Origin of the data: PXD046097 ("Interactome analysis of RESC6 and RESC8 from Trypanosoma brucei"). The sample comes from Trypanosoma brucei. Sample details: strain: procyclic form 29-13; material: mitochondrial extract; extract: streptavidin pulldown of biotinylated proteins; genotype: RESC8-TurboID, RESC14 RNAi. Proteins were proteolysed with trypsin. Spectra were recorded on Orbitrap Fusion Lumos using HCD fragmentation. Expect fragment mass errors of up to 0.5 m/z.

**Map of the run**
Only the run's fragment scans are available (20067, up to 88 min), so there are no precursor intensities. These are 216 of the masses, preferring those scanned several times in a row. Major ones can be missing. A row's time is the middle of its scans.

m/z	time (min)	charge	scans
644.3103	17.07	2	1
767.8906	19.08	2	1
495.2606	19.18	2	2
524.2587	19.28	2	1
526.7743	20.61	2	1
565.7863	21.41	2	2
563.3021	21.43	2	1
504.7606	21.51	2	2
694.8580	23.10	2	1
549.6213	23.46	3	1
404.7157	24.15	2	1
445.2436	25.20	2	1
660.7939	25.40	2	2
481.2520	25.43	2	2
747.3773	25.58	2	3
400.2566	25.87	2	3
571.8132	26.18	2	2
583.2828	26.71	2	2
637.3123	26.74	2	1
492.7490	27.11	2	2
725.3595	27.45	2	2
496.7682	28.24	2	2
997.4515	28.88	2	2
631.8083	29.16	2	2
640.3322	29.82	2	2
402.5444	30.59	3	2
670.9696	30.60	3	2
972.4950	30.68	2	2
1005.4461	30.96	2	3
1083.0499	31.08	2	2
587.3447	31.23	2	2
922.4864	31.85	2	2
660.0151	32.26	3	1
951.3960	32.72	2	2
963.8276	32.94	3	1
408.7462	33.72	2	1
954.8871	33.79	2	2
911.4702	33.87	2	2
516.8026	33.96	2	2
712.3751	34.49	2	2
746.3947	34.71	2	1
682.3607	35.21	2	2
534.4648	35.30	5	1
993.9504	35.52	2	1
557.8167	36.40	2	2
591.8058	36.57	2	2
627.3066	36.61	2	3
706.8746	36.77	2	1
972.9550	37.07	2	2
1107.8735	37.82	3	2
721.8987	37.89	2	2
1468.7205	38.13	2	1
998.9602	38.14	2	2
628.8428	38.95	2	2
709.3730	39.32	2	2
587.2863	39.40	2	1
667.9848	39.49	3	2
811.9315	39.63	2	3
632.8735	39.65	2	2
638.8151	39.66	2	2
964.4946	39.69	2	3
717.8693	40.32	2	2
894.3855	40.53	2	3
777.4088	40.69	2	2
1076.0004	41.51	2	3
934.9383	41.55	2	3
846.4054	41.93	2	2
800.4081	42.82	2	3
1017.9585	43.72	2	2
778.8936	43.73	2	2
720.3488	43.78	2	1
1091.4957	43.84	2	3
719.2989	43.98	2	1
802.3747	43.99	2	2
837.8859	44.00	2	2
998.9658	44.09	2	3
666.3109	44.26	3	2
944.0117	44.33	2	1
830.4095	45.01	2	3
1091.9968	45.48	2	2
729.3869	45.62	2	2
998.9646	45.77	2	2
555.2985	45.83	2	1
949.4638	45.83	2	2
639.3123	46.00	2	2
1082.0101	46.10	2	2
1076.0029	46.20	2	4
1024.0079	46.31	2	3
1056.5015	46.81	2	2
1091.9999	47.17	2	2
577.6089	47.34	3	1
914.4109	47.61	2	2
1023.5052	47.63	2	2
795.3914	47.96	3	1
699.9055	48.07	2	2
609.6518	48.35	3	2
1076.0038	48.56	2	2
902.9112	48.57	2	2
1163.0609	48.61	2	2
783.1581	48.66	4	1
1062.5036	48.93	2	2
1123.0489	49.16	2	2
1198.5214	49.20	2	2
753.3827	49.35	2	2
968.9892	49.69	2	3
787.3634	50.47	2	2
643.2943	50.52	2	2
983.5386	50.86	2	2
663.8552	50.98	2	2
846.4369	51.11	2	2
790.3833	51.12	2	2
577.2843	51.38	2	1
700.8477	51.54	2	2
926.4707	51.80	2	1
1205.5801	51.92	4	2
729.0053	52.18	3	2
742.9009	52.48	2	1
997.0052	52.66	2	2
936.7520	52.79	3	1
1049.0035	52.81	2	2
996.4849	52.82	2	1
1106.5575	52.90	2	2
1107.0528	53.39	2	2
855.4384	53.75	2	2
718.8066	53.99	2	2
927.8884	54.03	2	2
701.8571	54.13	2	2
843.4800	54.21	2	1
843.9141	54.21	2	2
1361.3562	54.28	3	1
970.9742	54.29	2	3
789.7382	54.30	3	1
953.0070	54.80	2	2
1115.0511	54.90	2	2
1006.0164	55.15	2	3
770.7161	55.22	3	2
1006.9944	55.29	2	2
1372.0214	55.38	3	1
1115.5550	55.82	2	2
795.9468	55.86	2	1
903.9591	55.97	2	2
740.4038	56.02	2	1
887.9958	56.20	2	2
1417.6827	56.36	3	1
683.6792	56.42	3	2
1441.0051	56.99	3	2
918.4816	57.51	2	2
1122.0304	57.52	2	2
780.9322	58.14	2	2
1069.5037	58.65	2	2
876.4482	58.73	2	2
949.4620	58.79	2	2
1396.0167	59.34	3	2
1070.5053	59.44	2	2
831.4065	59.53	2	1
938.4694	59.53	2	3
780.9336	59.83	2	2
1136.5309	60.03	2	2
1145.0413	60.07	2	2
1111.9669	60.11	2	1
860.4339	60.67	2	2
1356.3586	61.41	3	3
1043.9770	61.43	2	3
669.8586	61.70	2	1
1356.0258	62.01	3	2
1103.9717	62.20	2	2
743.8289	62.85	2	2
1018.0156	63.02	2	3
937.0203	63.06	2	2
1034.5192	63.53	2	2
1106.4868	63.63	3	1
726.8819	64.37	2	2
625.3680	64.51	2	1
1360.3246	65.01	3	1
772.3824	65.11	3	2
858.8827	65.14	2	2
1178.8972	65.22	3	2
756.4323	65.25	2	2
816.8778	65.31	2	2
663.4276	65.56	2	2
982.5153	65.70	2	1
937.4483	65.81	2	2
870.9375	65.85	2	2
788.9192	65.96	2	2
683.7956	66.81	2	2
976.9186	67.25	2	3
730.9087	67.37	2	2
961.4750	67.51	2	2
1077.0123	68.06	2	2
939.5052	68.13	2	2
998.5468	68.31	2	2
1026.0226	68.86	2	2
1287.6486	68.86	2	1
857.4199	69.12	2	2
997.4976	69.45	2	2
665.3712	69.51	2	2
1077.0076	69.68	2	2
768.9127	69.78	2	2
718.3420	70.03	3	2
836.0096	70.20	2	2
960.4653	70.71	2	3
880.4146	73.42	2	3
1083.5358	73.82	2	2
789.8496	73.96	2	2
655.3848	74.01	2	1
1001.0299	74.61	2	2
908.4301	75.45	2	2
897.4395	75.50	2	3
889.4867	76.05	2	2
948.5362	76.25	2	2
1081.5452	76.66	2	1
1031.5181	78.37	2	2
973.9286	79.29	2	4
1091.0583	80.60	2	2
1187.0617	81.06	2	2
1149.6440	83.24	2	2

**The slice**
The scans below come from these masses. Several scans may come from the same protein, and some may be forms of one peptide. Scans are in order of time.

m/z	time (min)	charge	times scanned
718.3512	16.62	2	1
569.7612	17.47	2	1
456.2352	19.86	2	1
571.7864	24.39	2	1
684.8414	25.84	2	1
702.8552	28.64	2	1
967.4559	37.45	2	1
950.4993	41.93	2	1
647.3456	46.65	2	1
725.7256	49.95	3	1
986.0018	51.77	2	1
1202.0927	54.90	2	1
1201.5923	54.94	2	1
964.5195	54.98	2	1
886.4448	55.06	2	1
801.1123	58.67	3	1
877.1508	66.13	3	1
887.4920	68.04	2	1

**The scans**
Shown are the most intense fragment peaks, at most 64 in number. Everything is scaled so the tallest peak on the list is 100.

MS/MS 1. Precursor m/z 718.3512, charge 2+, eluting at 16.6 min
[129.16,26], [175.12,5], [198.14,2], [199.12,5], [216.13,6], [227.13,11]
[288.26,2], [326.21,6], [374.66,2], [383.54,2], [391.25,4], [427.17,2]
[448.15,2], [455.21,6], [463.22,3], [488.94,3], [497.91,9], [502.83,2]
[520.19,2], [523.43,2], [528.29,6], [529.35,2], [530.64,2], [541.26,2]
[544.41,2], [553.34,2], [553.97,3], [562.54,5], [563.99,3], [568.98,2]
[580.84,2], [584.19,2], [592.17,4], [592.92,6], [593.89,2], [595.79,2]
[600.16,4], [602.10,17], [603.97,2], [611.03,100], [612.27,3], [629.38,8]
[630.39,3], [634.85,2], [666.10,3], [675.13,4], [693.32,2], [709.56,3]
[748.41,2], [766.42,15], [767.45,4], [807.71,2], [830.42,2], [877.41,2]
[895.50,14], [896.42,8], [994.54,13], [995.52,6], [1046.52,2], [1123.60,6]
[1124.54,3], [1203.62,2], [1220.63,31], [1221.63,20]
Peak identities: y1 +R (175.12); y3 +SE (391.25); y4 +H (528.29); y5 +T (629.38); y6 +H (766.42); y7 +E (895.50); y8 +V (994.54); y8++ (497.91); y9 +E (1123.60); y9++ (562.54); y10 +P (1220.63); y10++ (611.03); y11++ +K (675.13); b2 +SK (216.13); y6-H2O (748.41); y7-H2O (877.41); y10-NH3 (1203.62); y10-H2O++ (602.10); b2-H2O (198.14); b2-NH3 (199.12); precursor-H2O++ (709.56); y4 isotope (529.35); y5 isotope (630.39); y6 isotope (767.45); y7 isotope (896.42); y8 isotope (995.52); y9 isotope (1124.54); y10 isotope (1221.63)
What it could be: {"SKPEVEHTHSER": "confident, 99%"}
Protein: Peroxisomal membrane protein PEX14 (Tb10.100.0130, Q38CL4)

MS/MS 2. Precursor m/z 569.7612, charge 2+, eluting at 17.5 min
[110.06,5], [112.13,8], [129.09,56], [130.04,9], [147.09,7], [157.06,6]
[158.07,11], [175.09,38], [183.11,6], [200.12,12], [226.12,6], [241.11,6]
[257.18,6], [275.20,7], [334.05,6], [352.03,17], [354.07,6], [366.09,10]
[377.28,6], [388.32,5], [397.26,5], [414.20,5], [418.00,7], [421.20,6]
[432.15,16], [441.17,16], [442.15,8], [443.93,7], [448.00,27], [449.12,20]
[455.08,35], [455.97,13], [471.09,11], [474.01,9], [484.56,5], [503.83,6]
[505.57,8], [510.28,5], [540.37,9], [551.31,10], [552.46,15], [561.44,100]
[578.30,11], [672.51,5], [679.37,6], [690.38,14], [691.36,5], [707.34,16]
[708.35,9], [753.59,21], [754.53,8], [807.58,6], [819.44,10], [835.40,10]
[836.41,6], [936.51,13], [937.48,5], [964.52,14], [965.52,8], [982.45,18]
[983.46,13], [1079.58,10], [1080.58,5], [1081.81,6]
Peak identities: y1 +R (175.09); y5 (690.38); y6 +E (819.44); y7 +Y (982.45); b4 (578.30); b5 +E (707.34); b6 +Q (835.40); b7 +E (964.52); y1-H2O (157.06); y1-NH3 (158.07); y3-H2O (414.20); a1 (129.09); a3 (421.20); a5 (679.37); y3 or b3-NH3 (432.15); y5 isotope (691.36); b5 isotope (708.35); b6 isotope (836.41); b7 isotope (965.52); y7 isotope (983.46)
What it could be: {"RYEEEQER": "confident, 99%"}
Protein: Uncharacterized protein (Tb11.01.2310, Q383M5)

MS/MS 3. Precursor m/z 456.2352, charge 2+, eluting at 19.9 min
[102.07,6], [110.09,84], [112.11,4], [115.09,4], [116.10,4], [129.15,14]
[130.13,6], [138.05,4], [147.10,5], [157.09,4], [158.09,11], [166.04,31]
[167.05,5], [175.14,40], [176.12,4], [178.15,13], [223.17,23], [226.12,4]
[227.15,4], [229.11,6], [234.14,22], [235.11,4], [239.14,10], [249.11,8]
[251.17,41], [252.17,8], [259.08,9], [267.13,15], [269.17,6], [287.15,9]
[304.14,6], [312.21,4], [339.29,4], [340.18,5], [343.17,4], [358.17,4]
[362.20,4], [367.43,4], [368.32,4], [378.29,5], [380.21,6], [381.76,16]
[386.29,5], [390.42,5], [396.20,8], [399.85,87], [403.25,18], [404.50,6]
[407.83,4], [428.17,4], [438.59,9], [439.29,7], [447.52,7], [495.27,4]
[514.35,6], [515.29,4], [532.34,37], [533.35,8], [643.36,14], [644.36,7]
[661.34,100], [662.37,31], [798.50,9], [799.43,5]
Peak identities: y1 +R (175.14); y2 +E (304.14); y3 +V (403.25); y4 +E (532.34); y4++ (267.13); y5 +E (661.34); y6 +H (798.50); y6++ (399.85); b2 +LH (251.17); b3 +E (380.21); y1-H2O (157.09); y1-NH3 (158.09); y2-NH3 (287.15); y3-NH3 (386.29); y4-H2O (514.35); y5-H2O (643.36); b2-NH3 (234.14); b3-H2O (362.20); a2 (223.17); Imm-H (110.09); y4 isotope (533.35); y5 isotope (662.37); y6 isotope (799.43)
What it could be: {"LHEEVER": "confident, 99%"}
Protein: Uncharacterized protein (Tb11.01.2310, Q383M5)

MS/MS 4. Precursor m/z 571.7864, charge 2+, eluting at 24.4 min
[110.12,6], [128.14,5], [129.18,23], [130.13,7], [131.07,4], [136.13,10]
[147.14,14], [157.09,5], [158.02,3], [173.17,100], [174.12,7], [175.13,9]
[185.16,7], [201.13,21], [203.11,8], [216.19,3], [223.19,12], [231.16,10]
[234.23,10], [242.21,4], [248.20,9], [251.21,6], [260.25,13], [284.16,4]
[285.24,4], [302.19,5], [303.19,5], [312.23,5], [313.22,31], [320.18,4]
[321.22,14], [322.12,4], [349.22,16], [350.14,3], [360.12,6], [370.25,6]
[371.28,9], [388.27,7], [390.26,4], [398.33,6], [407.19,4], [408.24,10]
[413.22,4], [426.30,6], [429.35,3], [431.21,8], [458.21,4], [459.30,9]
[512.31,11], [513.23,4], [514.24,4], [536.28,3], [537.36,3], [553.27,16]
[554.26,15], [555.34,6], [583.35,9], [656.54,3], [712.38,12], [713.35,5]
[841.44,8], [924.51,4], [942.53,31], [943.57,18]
Peak identities: y1 +K (147.14); y2 +T (248.20); y3 +T (349.22); y4 +Y (512.31); y5 +A (583.35); y6 +E (712.38); y7 +E (841.44); y8 +T (942.53); b2 +TV (201.13); b3 +T (302.19); b4 +E (431.21); y1-H2O (129.18); y2-NH3 (231.16); y8-H2O (924.51); b3-H2O (284.16); b4-H2O (413.22); a2 (173.17); Imm-Y (136.13); y3 isotope (350.14); y4 isotope (513.23); y6 isotope (713.35); y8 isotope (943.57)
What it could be: {"TVTEEAYTTK": "confident, 99%"}
Protein: Uncharacterized protein (Tb11.01.2310, Q383M5)

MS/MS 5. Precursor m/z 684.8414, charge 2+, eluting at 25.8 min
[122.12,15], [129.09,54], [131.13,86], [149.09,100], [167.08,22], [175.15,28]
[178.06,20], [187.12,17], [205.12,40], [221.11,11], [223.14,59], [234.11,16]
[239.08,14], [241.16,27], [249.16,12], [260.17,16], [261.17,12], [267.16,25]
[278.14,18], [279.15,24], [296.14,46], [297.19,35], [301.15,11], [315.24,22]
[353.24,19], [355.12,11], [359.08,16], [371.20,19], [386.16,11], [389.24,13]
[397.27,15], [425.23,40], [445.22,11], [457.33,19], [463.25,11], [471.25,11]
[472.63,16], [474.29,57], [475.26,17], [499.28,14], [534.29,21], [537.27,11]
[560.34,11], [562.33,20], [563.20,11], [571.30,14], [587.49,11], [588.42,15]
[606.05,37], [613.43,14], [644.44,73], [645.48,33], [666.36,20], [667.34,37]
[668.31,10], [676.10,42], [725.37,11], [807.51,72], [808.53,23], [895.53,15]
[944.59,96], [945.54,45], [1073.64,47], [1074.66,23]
Peak identities: y1 +R (175.15); y4 +PTT (474.29); y5 +I (587.49); y6 +G (644.44); y7 +Y (807.51); y8 +H (944.59); y9 +E (1073.64); y10++ +H (606.05); b3 +GTH (296.14); b4 +E (425.23); b5 +H (562.33); b6 +Y (725.37); b8 +GI (895.53); y4-NH3 (457.33); b3-H2O (278.14); a2 (131.13); a4 (397.27); a5 (534.29); precursor-H2O++ (676.10); y4 isotope (475.26); y6 isotope (645.48); y7 isotope (808.53); y8 isotope (945.54); y9 isotope (1074.66)
What it could be: {"GTHEHYGIPTTR": "confident, 99%"}
Protein: serine C-palmitoyltransferase (Tb04.5E12.470, Q580D0)

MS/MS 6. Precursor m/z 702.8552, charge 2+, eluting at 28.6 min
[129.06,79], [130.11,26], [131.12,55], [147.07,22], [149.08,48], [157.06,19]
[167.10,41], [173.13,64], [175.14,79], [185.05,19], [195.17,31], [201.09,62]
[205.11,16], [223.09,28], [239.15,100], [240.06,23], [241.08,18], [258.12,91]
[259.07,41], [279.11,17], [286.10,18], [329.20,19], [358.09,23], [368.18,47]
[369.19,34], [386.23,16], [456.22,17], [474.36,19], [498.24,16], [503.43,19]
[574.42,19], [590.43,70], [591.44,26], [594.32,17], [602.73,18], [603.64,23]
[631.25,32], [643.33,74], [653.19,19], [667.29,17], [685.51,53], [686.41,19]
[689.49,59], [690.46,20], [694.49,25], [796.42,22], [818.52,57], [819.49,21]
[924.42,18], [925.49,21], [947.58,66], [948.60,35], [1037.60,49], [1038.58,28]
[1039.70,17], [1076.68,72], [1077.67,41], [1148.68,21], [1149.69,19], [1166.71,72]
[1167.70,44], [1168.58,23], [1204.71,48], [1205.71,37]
Peak identities: y1 +R (175.14); y4 +SLK (503.43); y5 +S (590.43); y6 +V (689.49); y7 +E (818.52); y8 +E (947.58); y8++ (474.36); y9 +E (1076.68); y10++ +A (574.42); y11 +G (1204.71); y12++ +E (667.29); b2 +AE (201.09); b3 +G (258.12); b4 +A (329.20); a2 (173.13); y5 isotope (591.44); y6 isotope (690.46); y7 isotope (819.49); y8 isotope (948.60); y9 isotope (1077.67); y11 isotope (1205.71)
What it could be: {"AEGAEEEVSSLKR": "confident, 99%"}
Protein: Uncharacterized protein (Tb11.01.2310, Q383M5)

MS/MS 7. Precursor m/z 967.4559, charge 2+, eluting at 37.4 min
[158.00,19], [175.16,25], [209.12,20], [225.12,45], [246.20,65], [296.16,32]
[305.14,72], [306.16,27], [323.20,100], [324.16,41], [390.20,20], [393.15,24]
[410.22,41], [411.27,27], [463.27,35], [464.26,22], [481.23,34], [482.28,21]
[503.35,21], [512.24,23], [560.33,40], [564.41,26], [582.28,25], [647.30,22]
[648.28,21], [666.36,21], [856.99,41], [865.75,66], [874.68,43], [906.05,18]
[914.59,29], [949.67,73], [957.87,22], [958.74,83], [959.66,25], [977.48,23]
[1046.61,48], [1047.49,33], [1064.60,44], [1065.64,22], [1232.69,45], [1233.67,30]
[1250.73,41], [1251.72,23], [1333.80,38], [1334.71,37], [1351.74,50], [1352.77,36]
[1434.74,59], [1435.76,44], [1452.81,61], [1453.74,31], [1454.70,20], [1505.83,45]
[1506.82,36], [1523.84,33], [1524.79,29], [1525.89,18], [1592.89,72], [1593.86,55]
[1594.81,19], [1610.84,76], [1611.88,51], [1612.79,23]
Peak identities: nothing assigned
What it could be: unknown

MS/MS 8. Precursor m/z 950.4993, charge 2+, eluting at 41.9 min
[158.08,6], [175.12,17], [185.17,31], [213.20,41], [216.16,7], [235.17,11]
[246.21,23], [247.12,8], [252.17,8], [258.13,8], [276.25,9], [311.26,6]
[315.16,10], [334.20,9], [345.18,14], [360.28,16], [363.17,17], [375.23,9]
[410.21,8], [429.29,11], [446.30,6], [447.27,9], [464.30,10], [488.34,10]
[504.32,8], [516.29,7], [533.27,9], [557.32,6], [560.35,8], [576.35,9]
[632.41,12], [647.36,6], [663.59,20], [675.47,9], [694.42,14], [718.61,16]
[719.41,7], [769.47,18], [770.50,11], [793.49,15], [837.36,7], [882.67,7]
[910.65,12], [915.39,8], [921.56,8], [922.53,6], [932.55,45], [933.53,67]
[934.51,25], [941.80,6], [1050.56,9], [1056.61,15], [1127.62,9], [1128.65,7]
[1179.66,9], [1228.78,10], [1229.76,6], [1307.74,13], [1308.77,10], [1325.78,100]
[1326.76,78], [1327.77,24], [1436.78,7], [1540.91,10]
Peak identities: y2 +EK (276.25); y4 +QE (533.27); y5 +V (632.41); y6 +H (769.47); y7 +L (882.67); y9 +SS (1056.61); y10 +A (1127.62); y11 +T (1228.78); y12 +P (1325.78); y12++ (663.59); y14 +SQ (1540.91); b2 +IV (213.20); b3 +F (360.28); b4 +S (447.27); y2-H2O (258.13); y4-NH3 (516.29); y12-H2O (1307.74); y13-NH3 (1436.78); y13-H2O++ (718.61); b4-H2O (429.29); b5-H2O (557.32); a2 (185.17); precursor-H2O++ (941.80); y6 isotope (770.50); y10 isotope (1128.65); y11 isotope (1229.76); y12-H2O isotope (1308.77); y12 isotope (1326.76)
What it could be: {"IVFSQPTASSLHVQEEK": "confident, 99%"}
Protein: Uncharacterized protein (Tb11.01.2310, Q383M5)

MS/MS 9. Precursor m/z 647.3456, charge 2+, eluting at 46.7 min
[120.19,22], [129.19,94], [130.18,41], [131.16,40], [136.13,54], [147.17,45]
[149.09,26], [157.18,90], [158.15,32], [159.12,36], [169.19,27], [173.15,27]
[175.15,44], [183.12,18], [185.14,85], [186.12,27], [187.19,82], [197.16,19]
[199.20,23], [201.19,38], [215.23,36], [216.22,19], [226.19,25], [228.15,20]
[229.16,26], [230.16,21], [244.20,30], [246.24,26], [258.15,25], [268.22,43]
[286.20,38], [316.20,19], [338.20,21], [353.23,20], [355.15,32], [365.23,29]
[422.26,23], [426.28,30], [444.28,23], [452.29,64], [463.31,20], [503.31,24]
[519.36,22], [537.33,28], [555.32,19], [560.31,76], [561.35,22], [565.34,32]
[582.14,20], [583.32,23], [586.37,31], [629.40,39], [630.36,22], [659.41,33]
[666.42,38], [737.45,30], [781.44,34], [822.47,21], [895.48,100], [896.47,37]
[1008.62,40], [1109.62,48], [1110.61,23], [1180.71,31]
Peak identities: y1 +K (147.17); y3 +SM (365.23); y4 +S (452.29); y5 +I (565.34); y6 +T (666.42); y7 +D (781.44); y8 +N (895.48); y9 +L (1008.62); y10 +T (1109.62); y10++ (555.32); y11 +A (1180.71); b2 +IA (185.14); b3 +T (286.20); y1-H2O (129.19); b3-H2O (268.22); a2 (157.18); a3 (258.15); y8 isotope (896.47); y10 isotope (1110.61)
What it could be: {"IATLNDTISSMK": "confident, 99%"}
Protein: Uncharacterized protein (Tb11.01.2310, Q383M5)

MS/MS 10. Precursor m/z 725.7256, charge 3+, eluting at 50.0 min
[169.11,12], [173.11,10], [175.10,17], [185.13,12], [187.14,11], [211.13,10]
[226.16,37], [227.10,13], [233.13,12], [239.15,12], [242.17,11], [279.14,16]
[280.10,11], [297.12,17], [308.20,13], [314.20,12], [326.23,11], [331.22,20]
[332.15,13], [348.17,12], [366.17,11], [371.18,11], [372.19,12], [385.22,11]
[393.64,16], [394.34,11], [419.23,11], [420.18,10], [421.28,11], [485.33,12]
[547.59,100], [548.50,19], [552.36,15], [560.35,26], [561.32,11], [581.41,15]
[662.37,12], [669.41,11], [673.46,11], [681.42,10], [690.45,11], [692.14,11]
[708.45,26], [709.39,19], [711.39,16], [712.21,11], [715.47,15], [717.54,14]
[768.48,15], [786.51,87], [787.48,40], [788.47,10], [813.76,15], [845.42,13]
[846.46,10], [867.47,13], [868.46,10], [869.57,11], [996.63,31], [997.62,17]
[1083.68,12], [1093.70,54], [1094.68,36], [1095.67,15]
Peak identities: y1 +R (175.10); y6 (560.35); y10 (996.63); y11 +P (1093.70); y11++ (547.59); b2 +HT (239.15); b3 +S (326.23); b5 +LL (552.36); b6 +Y (715.47); b3-H2O (308.20); b4-H2O (421.28); b11-H2O++ (581.41); b7-H2O or y8-H2O (768.48); y8 or b7 (786.51); y6 isotope (561.32); y10 isotope (997.62); y11 isotope (1094.68)
What it could be: {"HTSLLYAPQAPPLPEAAAATR": "fairly confident, 90%"}
Protein: Peroxisomal membrane protein PEX14 (Tb10.100.0130, Q38CL4)

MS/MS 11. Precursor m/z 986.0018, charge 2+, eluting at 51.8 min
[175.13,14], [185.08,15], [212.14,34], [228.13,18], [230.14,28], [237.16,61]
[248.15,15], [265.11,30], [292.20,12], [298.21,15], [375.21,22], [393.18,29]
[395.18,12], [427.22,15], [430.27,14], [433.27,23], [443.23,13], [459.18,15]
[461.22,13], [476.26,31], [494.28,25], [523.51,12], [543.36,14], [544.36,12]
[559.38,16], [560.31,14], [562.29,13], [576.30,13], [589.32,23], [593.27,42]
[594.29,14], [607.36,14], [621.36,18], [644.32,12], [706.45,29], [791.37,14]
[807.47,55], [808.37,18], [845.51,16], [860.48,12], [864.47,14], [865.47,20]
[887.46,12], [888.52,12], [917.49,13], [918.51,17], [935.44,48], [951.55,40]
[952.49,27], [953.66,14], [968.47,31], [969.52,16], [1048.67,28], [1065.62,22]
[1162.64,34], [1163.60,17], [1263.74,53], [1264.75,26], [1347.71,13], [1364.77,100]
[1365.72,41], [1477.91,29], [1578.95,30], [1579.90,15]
Peak identities: y2 +TK (248.15); y4 +NA (433.27); y5 +C[Carbamidomethyl] (593.27); y6 +L (706.45); y7 +T (807.47); y8 +Q (935.44); y9 +L (1048.67); y10 +N (1162.64); y11 +T (1263.74); y12 +T (1364.77); y13 +L (1477.91); y14 +T (1578.95); b2 +TY (265.11); b3 +Q (393.18); b4 +T (494.28); b5 +L (607.36); y2-H2O (230.14); y5-NH3 (576.30); y8-H2O (917.49); y8-NH3 (918.51); y12-NH3 (1347.71); b3-H2O (375.21); b4-H2O (476.26); b5-H2O (589.32); b7-H2O (791.37); a2 (237.16); y5 isotope (594.29); y7 isotope (808.37); y10 isotope (1163.60); y11 isotope (1264.75); y12 isotope (1365.72); y14 isotope (1579.90)
What it could be: {"TYQTLTTNLQTLC[Carbamidomethyl]NATK": "confident, 99%"}
Protein: Dynein arm light chain, axonemal, putative (Tb11.02.3200, Q385L7)

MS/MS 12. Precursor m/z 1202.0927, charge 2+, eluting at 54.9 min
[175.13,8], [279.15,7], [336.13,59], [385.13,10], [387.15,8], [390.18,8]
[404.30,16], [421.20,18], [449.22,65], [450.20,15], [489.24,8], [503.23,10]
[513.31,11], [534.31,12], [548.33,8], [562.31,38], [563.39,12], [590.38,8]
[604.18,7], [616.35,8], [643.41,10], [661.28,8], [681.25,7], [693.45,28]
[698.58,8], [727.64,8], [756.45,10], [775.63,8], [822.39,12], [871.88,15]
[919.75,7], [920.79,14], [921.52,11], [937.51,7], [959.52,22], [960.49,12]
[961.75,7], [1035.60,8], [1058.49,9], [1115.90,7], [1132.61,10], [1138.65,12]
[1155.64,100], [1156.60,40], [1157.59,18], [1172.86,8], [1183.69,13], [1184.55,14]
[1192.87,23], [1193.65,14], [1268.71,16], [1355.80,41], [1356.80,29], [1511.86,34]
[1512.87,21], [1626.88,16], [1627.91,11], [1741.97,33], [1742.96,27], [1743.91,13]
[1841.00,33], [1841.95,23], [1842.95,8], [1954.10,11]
Peak identities: y1 +R (175.13); y6 (693.45); y7 +E (822.39); y8 +H (959.52); y9 +V (1058.49); y10 +P (1155.64); y11 +L (1268.71); y12 +S (1355.80); y14 +GV (1511.86); y14++ (756.45); y15 +D (1626.88); y16 +D (1741.97); y17 +V (1841.00); y18 +I (1954.10); y20++ +YL (1115.90); b3 +GDY (336.13); b4 +L (449.22); b5 +I (562.31); y10-NH3 (1138.65); b6-H2O (643.41); a4 (421.20); a5 (534.31); precursor-H2O++ (1192.87); b4 isotope (450.20); b5 isotope (563.39); y8 isotope (960.49); y10 isotope (1156.60); y12 isotope (1356.80); y14 isotope (1512.87); y15 isotope (1627.91); y16 isotope (1742.96); y17 isotope (1841.95)
What it could be: {"GDYLIVDDGVSLPVHEGC[Carbamidomethyl]TLSR with an M+1 precursor": "confident, 99%"}
Protein: serine C-palmitoyltransferase (Tb04.5E12.470, Q580D0)

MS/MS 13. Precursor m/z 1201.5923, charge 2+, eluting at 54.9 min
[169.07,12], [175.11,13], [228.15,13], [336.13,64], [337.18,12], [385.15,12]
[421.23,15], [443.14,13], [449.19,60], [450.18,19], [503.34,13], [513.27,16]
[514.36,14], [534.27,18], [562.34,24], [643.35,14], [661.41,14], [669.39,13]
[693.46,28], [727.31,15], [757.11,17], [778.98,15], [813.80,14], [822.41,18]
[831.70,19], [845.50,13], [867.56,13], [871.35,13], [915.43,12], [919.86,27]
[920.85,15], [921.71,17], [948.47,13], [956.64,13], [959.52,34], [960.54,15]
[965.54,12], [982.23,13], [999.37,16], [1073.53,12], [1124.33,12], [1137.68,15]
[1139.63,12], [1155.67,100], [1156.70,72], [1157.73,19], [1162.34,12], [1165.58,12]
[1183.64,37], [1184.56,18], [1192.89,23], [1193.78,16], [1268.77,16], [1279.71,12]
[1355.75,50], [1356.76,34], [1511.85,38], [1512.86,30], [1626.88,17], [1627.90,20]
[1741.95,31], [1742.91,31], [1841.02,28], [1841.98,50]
Peak identities: y1 +R (175.11); y6 (693.46); y7 +E (822.41); y8 +H (959.52); y10 +PV (1155.67); y11 +L (1268.77); y12 +S (1355.75); y14 +GV (1511.85); y15 +D (1626.88); y16 +D (1741.95); y17 +V (1841.02); b3 +GDY (336.13); b4 +L (449.19); b5 +I (562.34); b6 +V (661.41); b9 +DDG (948.47); y10-H2O (1137.68); y12-H2O++ (669.39); b6-H2O (643.35); a4 (421.23); precursor-H2O++ (1192.89); b4 isotope (450.18); y8 isotope (960.54); y10 isotope (1156.70); y12 isotope (1356.76); y14 isotope (1512.86); y15 isotope (1627.90); y16 isotope (1742.91)
What it could be: {"GDYLIVDDGVSLPVHEGC[Carbamidomethyl]TLSR": "confident, 99%"}
Protein: serine C-palmitoyltransferase (Tb04.5E12.470, Q580D0)

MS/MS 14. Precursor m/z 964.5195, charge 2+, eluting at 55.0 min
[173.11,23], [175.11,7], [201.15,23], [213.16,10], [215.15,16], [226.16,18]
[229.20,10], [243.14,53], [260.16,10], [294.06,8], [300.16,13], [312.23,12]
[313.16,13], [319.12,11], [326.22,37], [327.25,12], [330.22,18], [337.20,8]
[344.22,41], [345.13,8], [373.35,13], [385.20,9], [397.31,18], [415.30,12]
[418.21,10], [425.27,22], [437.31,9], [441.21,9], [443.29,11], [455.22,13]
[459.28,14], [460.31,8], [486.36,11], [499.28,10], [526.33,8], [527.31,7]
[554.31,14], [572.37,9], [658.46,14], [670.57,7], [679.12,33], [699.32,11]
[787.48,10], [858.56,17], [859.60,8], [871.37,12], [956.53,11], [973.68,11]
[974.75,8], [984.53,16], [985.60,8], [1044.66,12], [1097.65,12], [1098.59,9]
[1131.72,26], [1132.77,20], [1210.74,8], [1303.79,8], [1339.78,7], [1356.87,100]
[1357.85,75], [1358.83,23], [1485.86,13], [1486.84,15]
Peak identities: y2 +LK (260.16); y3 +L (373.35); y4 +L (486.36); y6 +TA (658.46); y7 +E (787.48); y8 +A (858.56); y9 +D (973.68); y10 +A (1044.66); y11 +S (1131.72); y13 +PQ (1356.87); y13++ (679.12); y14 +E (1485.86); b2 +LE (243.14); b3 +T (344.22); b4 +V (443.29); b5 +E (572.37); y13-NH3 (1339.78); b2-NH3 (226.16); b3-H2O (326.22); b4-H2O (425.27); b5-H2O (554.31); a2 (215.15); a4 (415.30); y8 isotope (859.60); y9 isotope (974.75); y11 isotope (1132.77); y13 isotope (1357.85); y14 isotope (1486.84)
What it could be: {"LETVEPQSADAETALLLK": "confident, 99%"}
Protein: Uncharacterized protein (Tb11.01.2310, Q383M5)

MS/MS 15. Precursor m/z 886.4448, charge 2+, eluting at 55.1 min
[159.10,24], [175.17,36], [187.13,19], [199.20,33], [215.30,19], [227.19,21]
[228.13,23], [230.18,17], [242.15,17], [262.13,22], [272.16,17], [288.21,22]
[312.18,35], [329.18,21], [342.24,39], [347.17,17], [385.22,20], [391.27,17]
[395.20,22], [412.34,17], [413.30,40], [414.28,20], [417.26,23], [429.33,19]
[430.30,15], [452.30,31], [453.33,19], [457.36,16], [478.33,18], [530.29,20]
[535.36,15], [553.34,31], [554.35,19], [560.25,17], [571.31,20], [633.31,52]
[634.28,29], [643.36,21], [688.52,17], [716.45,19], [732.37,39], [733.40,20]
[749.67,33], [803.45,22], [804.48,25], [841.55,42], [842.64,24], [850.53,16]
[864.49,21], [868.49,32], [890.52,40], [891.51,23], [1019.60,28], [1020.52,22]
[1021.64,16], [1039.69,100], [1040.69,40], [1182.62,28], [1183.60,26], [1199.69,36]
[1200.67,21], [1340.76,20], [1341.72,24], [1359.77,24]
Peak identities: y1 +R (175.17); y2 +I (288.21); y3 +E (417.26); y7 (841.55); y9 +PT (1039.69); y10 +C[Carbamidomethyl] (1199.69); y11 +C[Carbamidomethyl] (1359.77); b2 +LL (227.19); b3 +D (342.24); b4 +A (413.30); b6 +C[Carbamidomethyl]C[Carbamidomethyl] (733.40); y10-NH3 (1182.62); y11-H2O (1341.72); b4-H2O (395.20); a2 (199.20); a4 (385.22); y7 isotope (842.64); y9 isotope (1040.69); y10-NH3 isotope (1183.60); y10 isotope (1200.67)
What it could be: {"LLDAC[Carbamidomethyl]C[Carbamidomethyl]PTPLVDEIR": "confident, 99%"}
Protein: Present in the outer mitochondrial membrane proteome 7 (Tb09.211.3500, Q38DF7)

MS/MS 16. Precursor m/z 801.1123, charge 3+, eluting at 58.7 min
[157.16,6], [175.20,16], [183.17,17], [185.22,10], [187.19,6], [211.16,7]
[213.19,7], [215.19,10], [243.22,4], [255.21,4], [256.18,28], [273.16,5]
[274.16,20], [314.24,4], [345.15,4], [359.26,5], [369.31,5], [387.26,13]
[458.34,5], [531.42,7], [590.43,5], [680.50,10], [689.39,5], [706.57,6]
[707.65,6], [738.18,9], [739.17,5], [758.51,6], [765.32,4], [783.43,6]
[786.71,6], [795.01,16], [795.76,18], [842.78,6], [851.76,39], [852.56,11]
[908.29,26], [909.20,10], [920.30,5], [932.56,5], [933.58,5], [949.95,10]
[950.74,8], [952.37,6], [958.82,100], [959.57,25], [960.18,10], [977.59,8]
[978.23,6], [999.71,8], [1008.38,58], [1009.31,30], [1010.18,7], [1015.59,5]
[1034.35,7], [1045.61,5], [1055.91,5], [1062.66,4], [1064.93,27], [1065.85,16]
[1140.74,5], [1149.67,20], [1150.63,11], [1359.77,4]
Peak identities: y4 (531.42); y12++ (738.18); y13++ +N (795.01); y14++ +L (851.76); y15++ +L (908.29); y16++ +T (958.82); y17++ +V (1008.38); y18++ +L (1064.93); b3 +SSV (274.16); b4 +L (387.26); b3-H2O (256.18); b4-H2O (369.31); a4 (359.26); a5 (458.34); y1 or b2 (175.20); y16-H2O++ or y16-NH3++ (949.95)
What it could be: {"SSVLVTLLNSQLENTRDEVKR": "fairly confident, 90%"}
Protein: Uncharacterized protein (Tb11.01.2310, Q383M5)

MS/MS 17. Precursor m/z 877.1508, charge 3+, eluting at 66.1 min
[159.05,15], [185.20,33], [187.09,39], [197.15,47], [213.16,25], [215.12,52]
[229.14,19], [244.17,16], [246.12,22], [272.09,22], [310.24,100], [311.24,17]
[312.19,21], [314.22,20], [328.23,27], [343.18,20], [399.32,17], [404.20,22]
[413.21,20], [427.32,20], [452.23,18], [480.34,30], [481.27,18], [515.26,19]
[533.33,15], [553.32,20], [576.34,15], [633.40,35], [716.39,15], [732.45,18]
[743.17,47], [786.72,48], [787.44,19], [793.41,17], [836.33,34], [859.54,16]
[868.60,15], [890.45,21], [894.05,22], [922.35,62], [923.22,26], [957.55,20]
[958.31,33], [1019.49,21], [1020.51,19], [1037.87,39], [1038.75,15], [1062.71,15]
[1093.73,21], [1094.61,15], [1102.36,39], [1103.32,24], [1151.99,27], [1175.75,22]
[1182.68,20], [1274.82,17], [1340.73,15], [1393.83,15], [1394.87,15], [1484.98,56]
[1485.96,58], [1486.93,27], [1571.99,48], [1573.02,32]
Peak identities: y2 +VK (246.12); y4 +AY (480.34); y7 +PTD (793.41); y9 +LR (1062.71); y10 +I (1175.75); y11 +V (1274.82); y13 +PI (1484.98); y13++ (743.17); y14 +S (1571.99); y14++ (786.72); y15++ +V (836.33); y17++ +GD (922.35); y18++ +A (957.55); y19++ +C[Carbamidomethyl] (1037.87); y20++ +E (1102.36); y21++ +V (1151.99); b2 +IT (215.12); b3 +L (328.23); b4 +V (427.32); b6 +EC[Carbamidomethyl] (716.39); b7 +A (787.44); y2-NH3 (229.14); b2-H2O (197.15); b3-H2O (310.24); a2 (187.09); a4 (399.32); y13 isotope (1485.96); y14 isotope (1573.02)
What it could be: {"ITLVEC[Carbamidomethyl]AGDVSPIVILRPTDAYVK": "confident, 99%"}
Protein: serine C-palmitoyltransferase (Tb04.5E12.470, Q580D0)

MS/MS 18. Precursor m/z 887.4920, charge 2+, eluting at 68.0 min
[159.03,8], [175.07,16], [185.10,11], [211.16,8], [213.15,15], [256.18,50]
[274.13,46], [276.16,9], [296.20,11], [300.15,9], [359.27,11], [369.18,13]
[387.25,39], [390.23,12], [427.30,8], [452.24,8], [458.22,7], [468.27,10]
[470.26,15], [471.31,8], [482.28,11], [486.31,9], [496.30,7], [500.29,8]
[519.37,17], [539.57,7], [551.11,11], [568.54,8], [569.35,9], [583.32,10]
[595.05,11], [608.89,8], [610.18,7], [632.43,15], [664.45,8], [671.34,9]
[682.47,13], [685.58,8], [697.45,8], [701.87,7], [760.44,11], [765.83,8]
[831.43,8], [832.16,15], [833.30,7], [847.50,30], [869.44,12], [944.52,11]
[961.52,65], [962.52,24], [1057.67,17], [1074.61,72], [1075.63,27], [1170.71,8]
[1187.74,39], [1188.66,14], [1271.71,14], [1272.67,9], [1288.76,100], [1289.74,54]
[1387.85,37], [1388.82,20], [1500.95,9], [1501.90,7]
Peak identities: y2 +TR (276.16); y3 +N (390.23); y4 +E (519.37); y5 +L (632.43); y6 +Q (760.44); y7 +S (847.50); y8 +N (961.52); y9 +L (1074.61); y10 +L (1187.74); y11 +T (1288.76); y12 +V (1387.85); y13 +L (1500.95); b3 +SSV (274.13); b4 +L (387.25); b5 +V (486.31); y8-NH3 (944.52); y9-NH3 (1057.67); y10-NH3 (1170.71); y11-NH3 (1271.71); y12-H2O++ (685.58); b3-H2O (256.18); b4-H2O (369.18); b5-H2O (468.27); b6-H2O (569.35); b7-H2O (682.47); a4 (359.27); a5 (458.22); b2 or y1 (175.07); y8 isotope (962.52); y9 isotope (1075.63); y10 isotope (1188.66); y11-NH3 isotope (1272.67); y11 isotope (1289.74); y12 isotope (1388.82); y13 isotope (1501.90)
What it could be: {"SSVLVTLLNSQLENTR": "confident, 99%"}
Protein: Uncharacterized protein (Tb11.01.2310, Q383M5)

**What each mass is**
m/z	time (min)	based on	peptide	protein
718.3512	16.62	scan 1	SKPEVEHTHSER	Peroxisomal membrane protein PEX14 (Q38CL4)
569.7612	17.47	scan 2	RYEEEQER	Uncharacterized protein (Q383M5)
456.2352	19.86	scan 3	LHEEVER	Uncharacterized protein (Q383M5)
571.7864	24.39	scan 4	TVTEEAYTTK	Uncharacterized protein (Q383M5)
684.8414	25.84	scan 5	GTHEHYGIPTTR	Tb04.5E12.470
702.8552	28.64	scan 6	AEGAEEEVSSLKR	Uncharacterized protein (Q383M5)
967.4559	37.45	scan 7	not assigned	-
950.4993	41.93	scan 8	IVFSQPTASSLHVQEEK	Uncharacterized protein (Q383M5)
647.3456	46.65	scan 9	IATLNDTISSMK	Uncharacterized protein (Q383M5)
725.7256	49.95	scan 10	HTSLLYAPQAPPLPEAAAATR	Peroxisomal membrane protein PEX14 (Q38CL4)
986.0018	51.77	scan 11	TYQTLTTNLQTLC[Carbamidomethyl]NATK	Dynein arm light chain, axonemal, putative (Q385L7)
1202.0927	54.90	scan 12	GDYLIVDDGVSLPVHEGC[Carbamidomethyl]TLSR with an M+1 precursor	Tb04.5E12.470
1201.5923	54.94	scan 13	GDYLIVDDGVSLPVHEGC[Carbamidomethyl]TLSR	Tb04.5E12.470
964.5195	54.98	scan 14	LETVEPQSADAETALLLK	Uncharacterized protein (Q383M5)
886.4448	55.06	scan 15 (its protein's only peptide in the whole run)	LLDAC[Carbamidomethyl]C[Carbamidomethyl]PTPLVDEIR	Present in the outer mitochondrial membrane proteome 7 (Q38DF7) (rests on one peptide)
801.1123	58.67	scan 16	SSVLVTLLNSQLENTRDEVKR	Uncharacterized protein (Q383M5)
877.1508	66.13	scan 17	ITLVEC[Carbamidomethyl]AGDVSPIVILRPTDAYVK	Tb04.5E12.470
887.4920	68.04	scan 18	SSVLVTLLNSQLENTR	Uncharacterized protein (Q383M5)

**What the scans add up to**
- Scans 1 and 10: 2 peptides of Peroxisomal membrane protein PEX14 (Tb10.100.0130, Q38CL4). These scans cover residues 14-25 and 121-141 of its 366 residues.
- Scans 2, 3, 4, 6, 8, 9, 14, 16 and 18: 9 peptides of Uncharacterized protein (Tb11.01.2310, Q383M5). These scans cover residues 25-32, 203-220, 250-270, 390-399, 505-511, 591-603, 677-688 and 759-775 of its 855 residues.
- Scans 5, 12, 13 and 17: 3 peptides of serine C-palmitoyltransferase (Tb04.5E12.470, Q580D0). These scans cover residues 195-216, 298-309 and 397-420 of its 490 residues.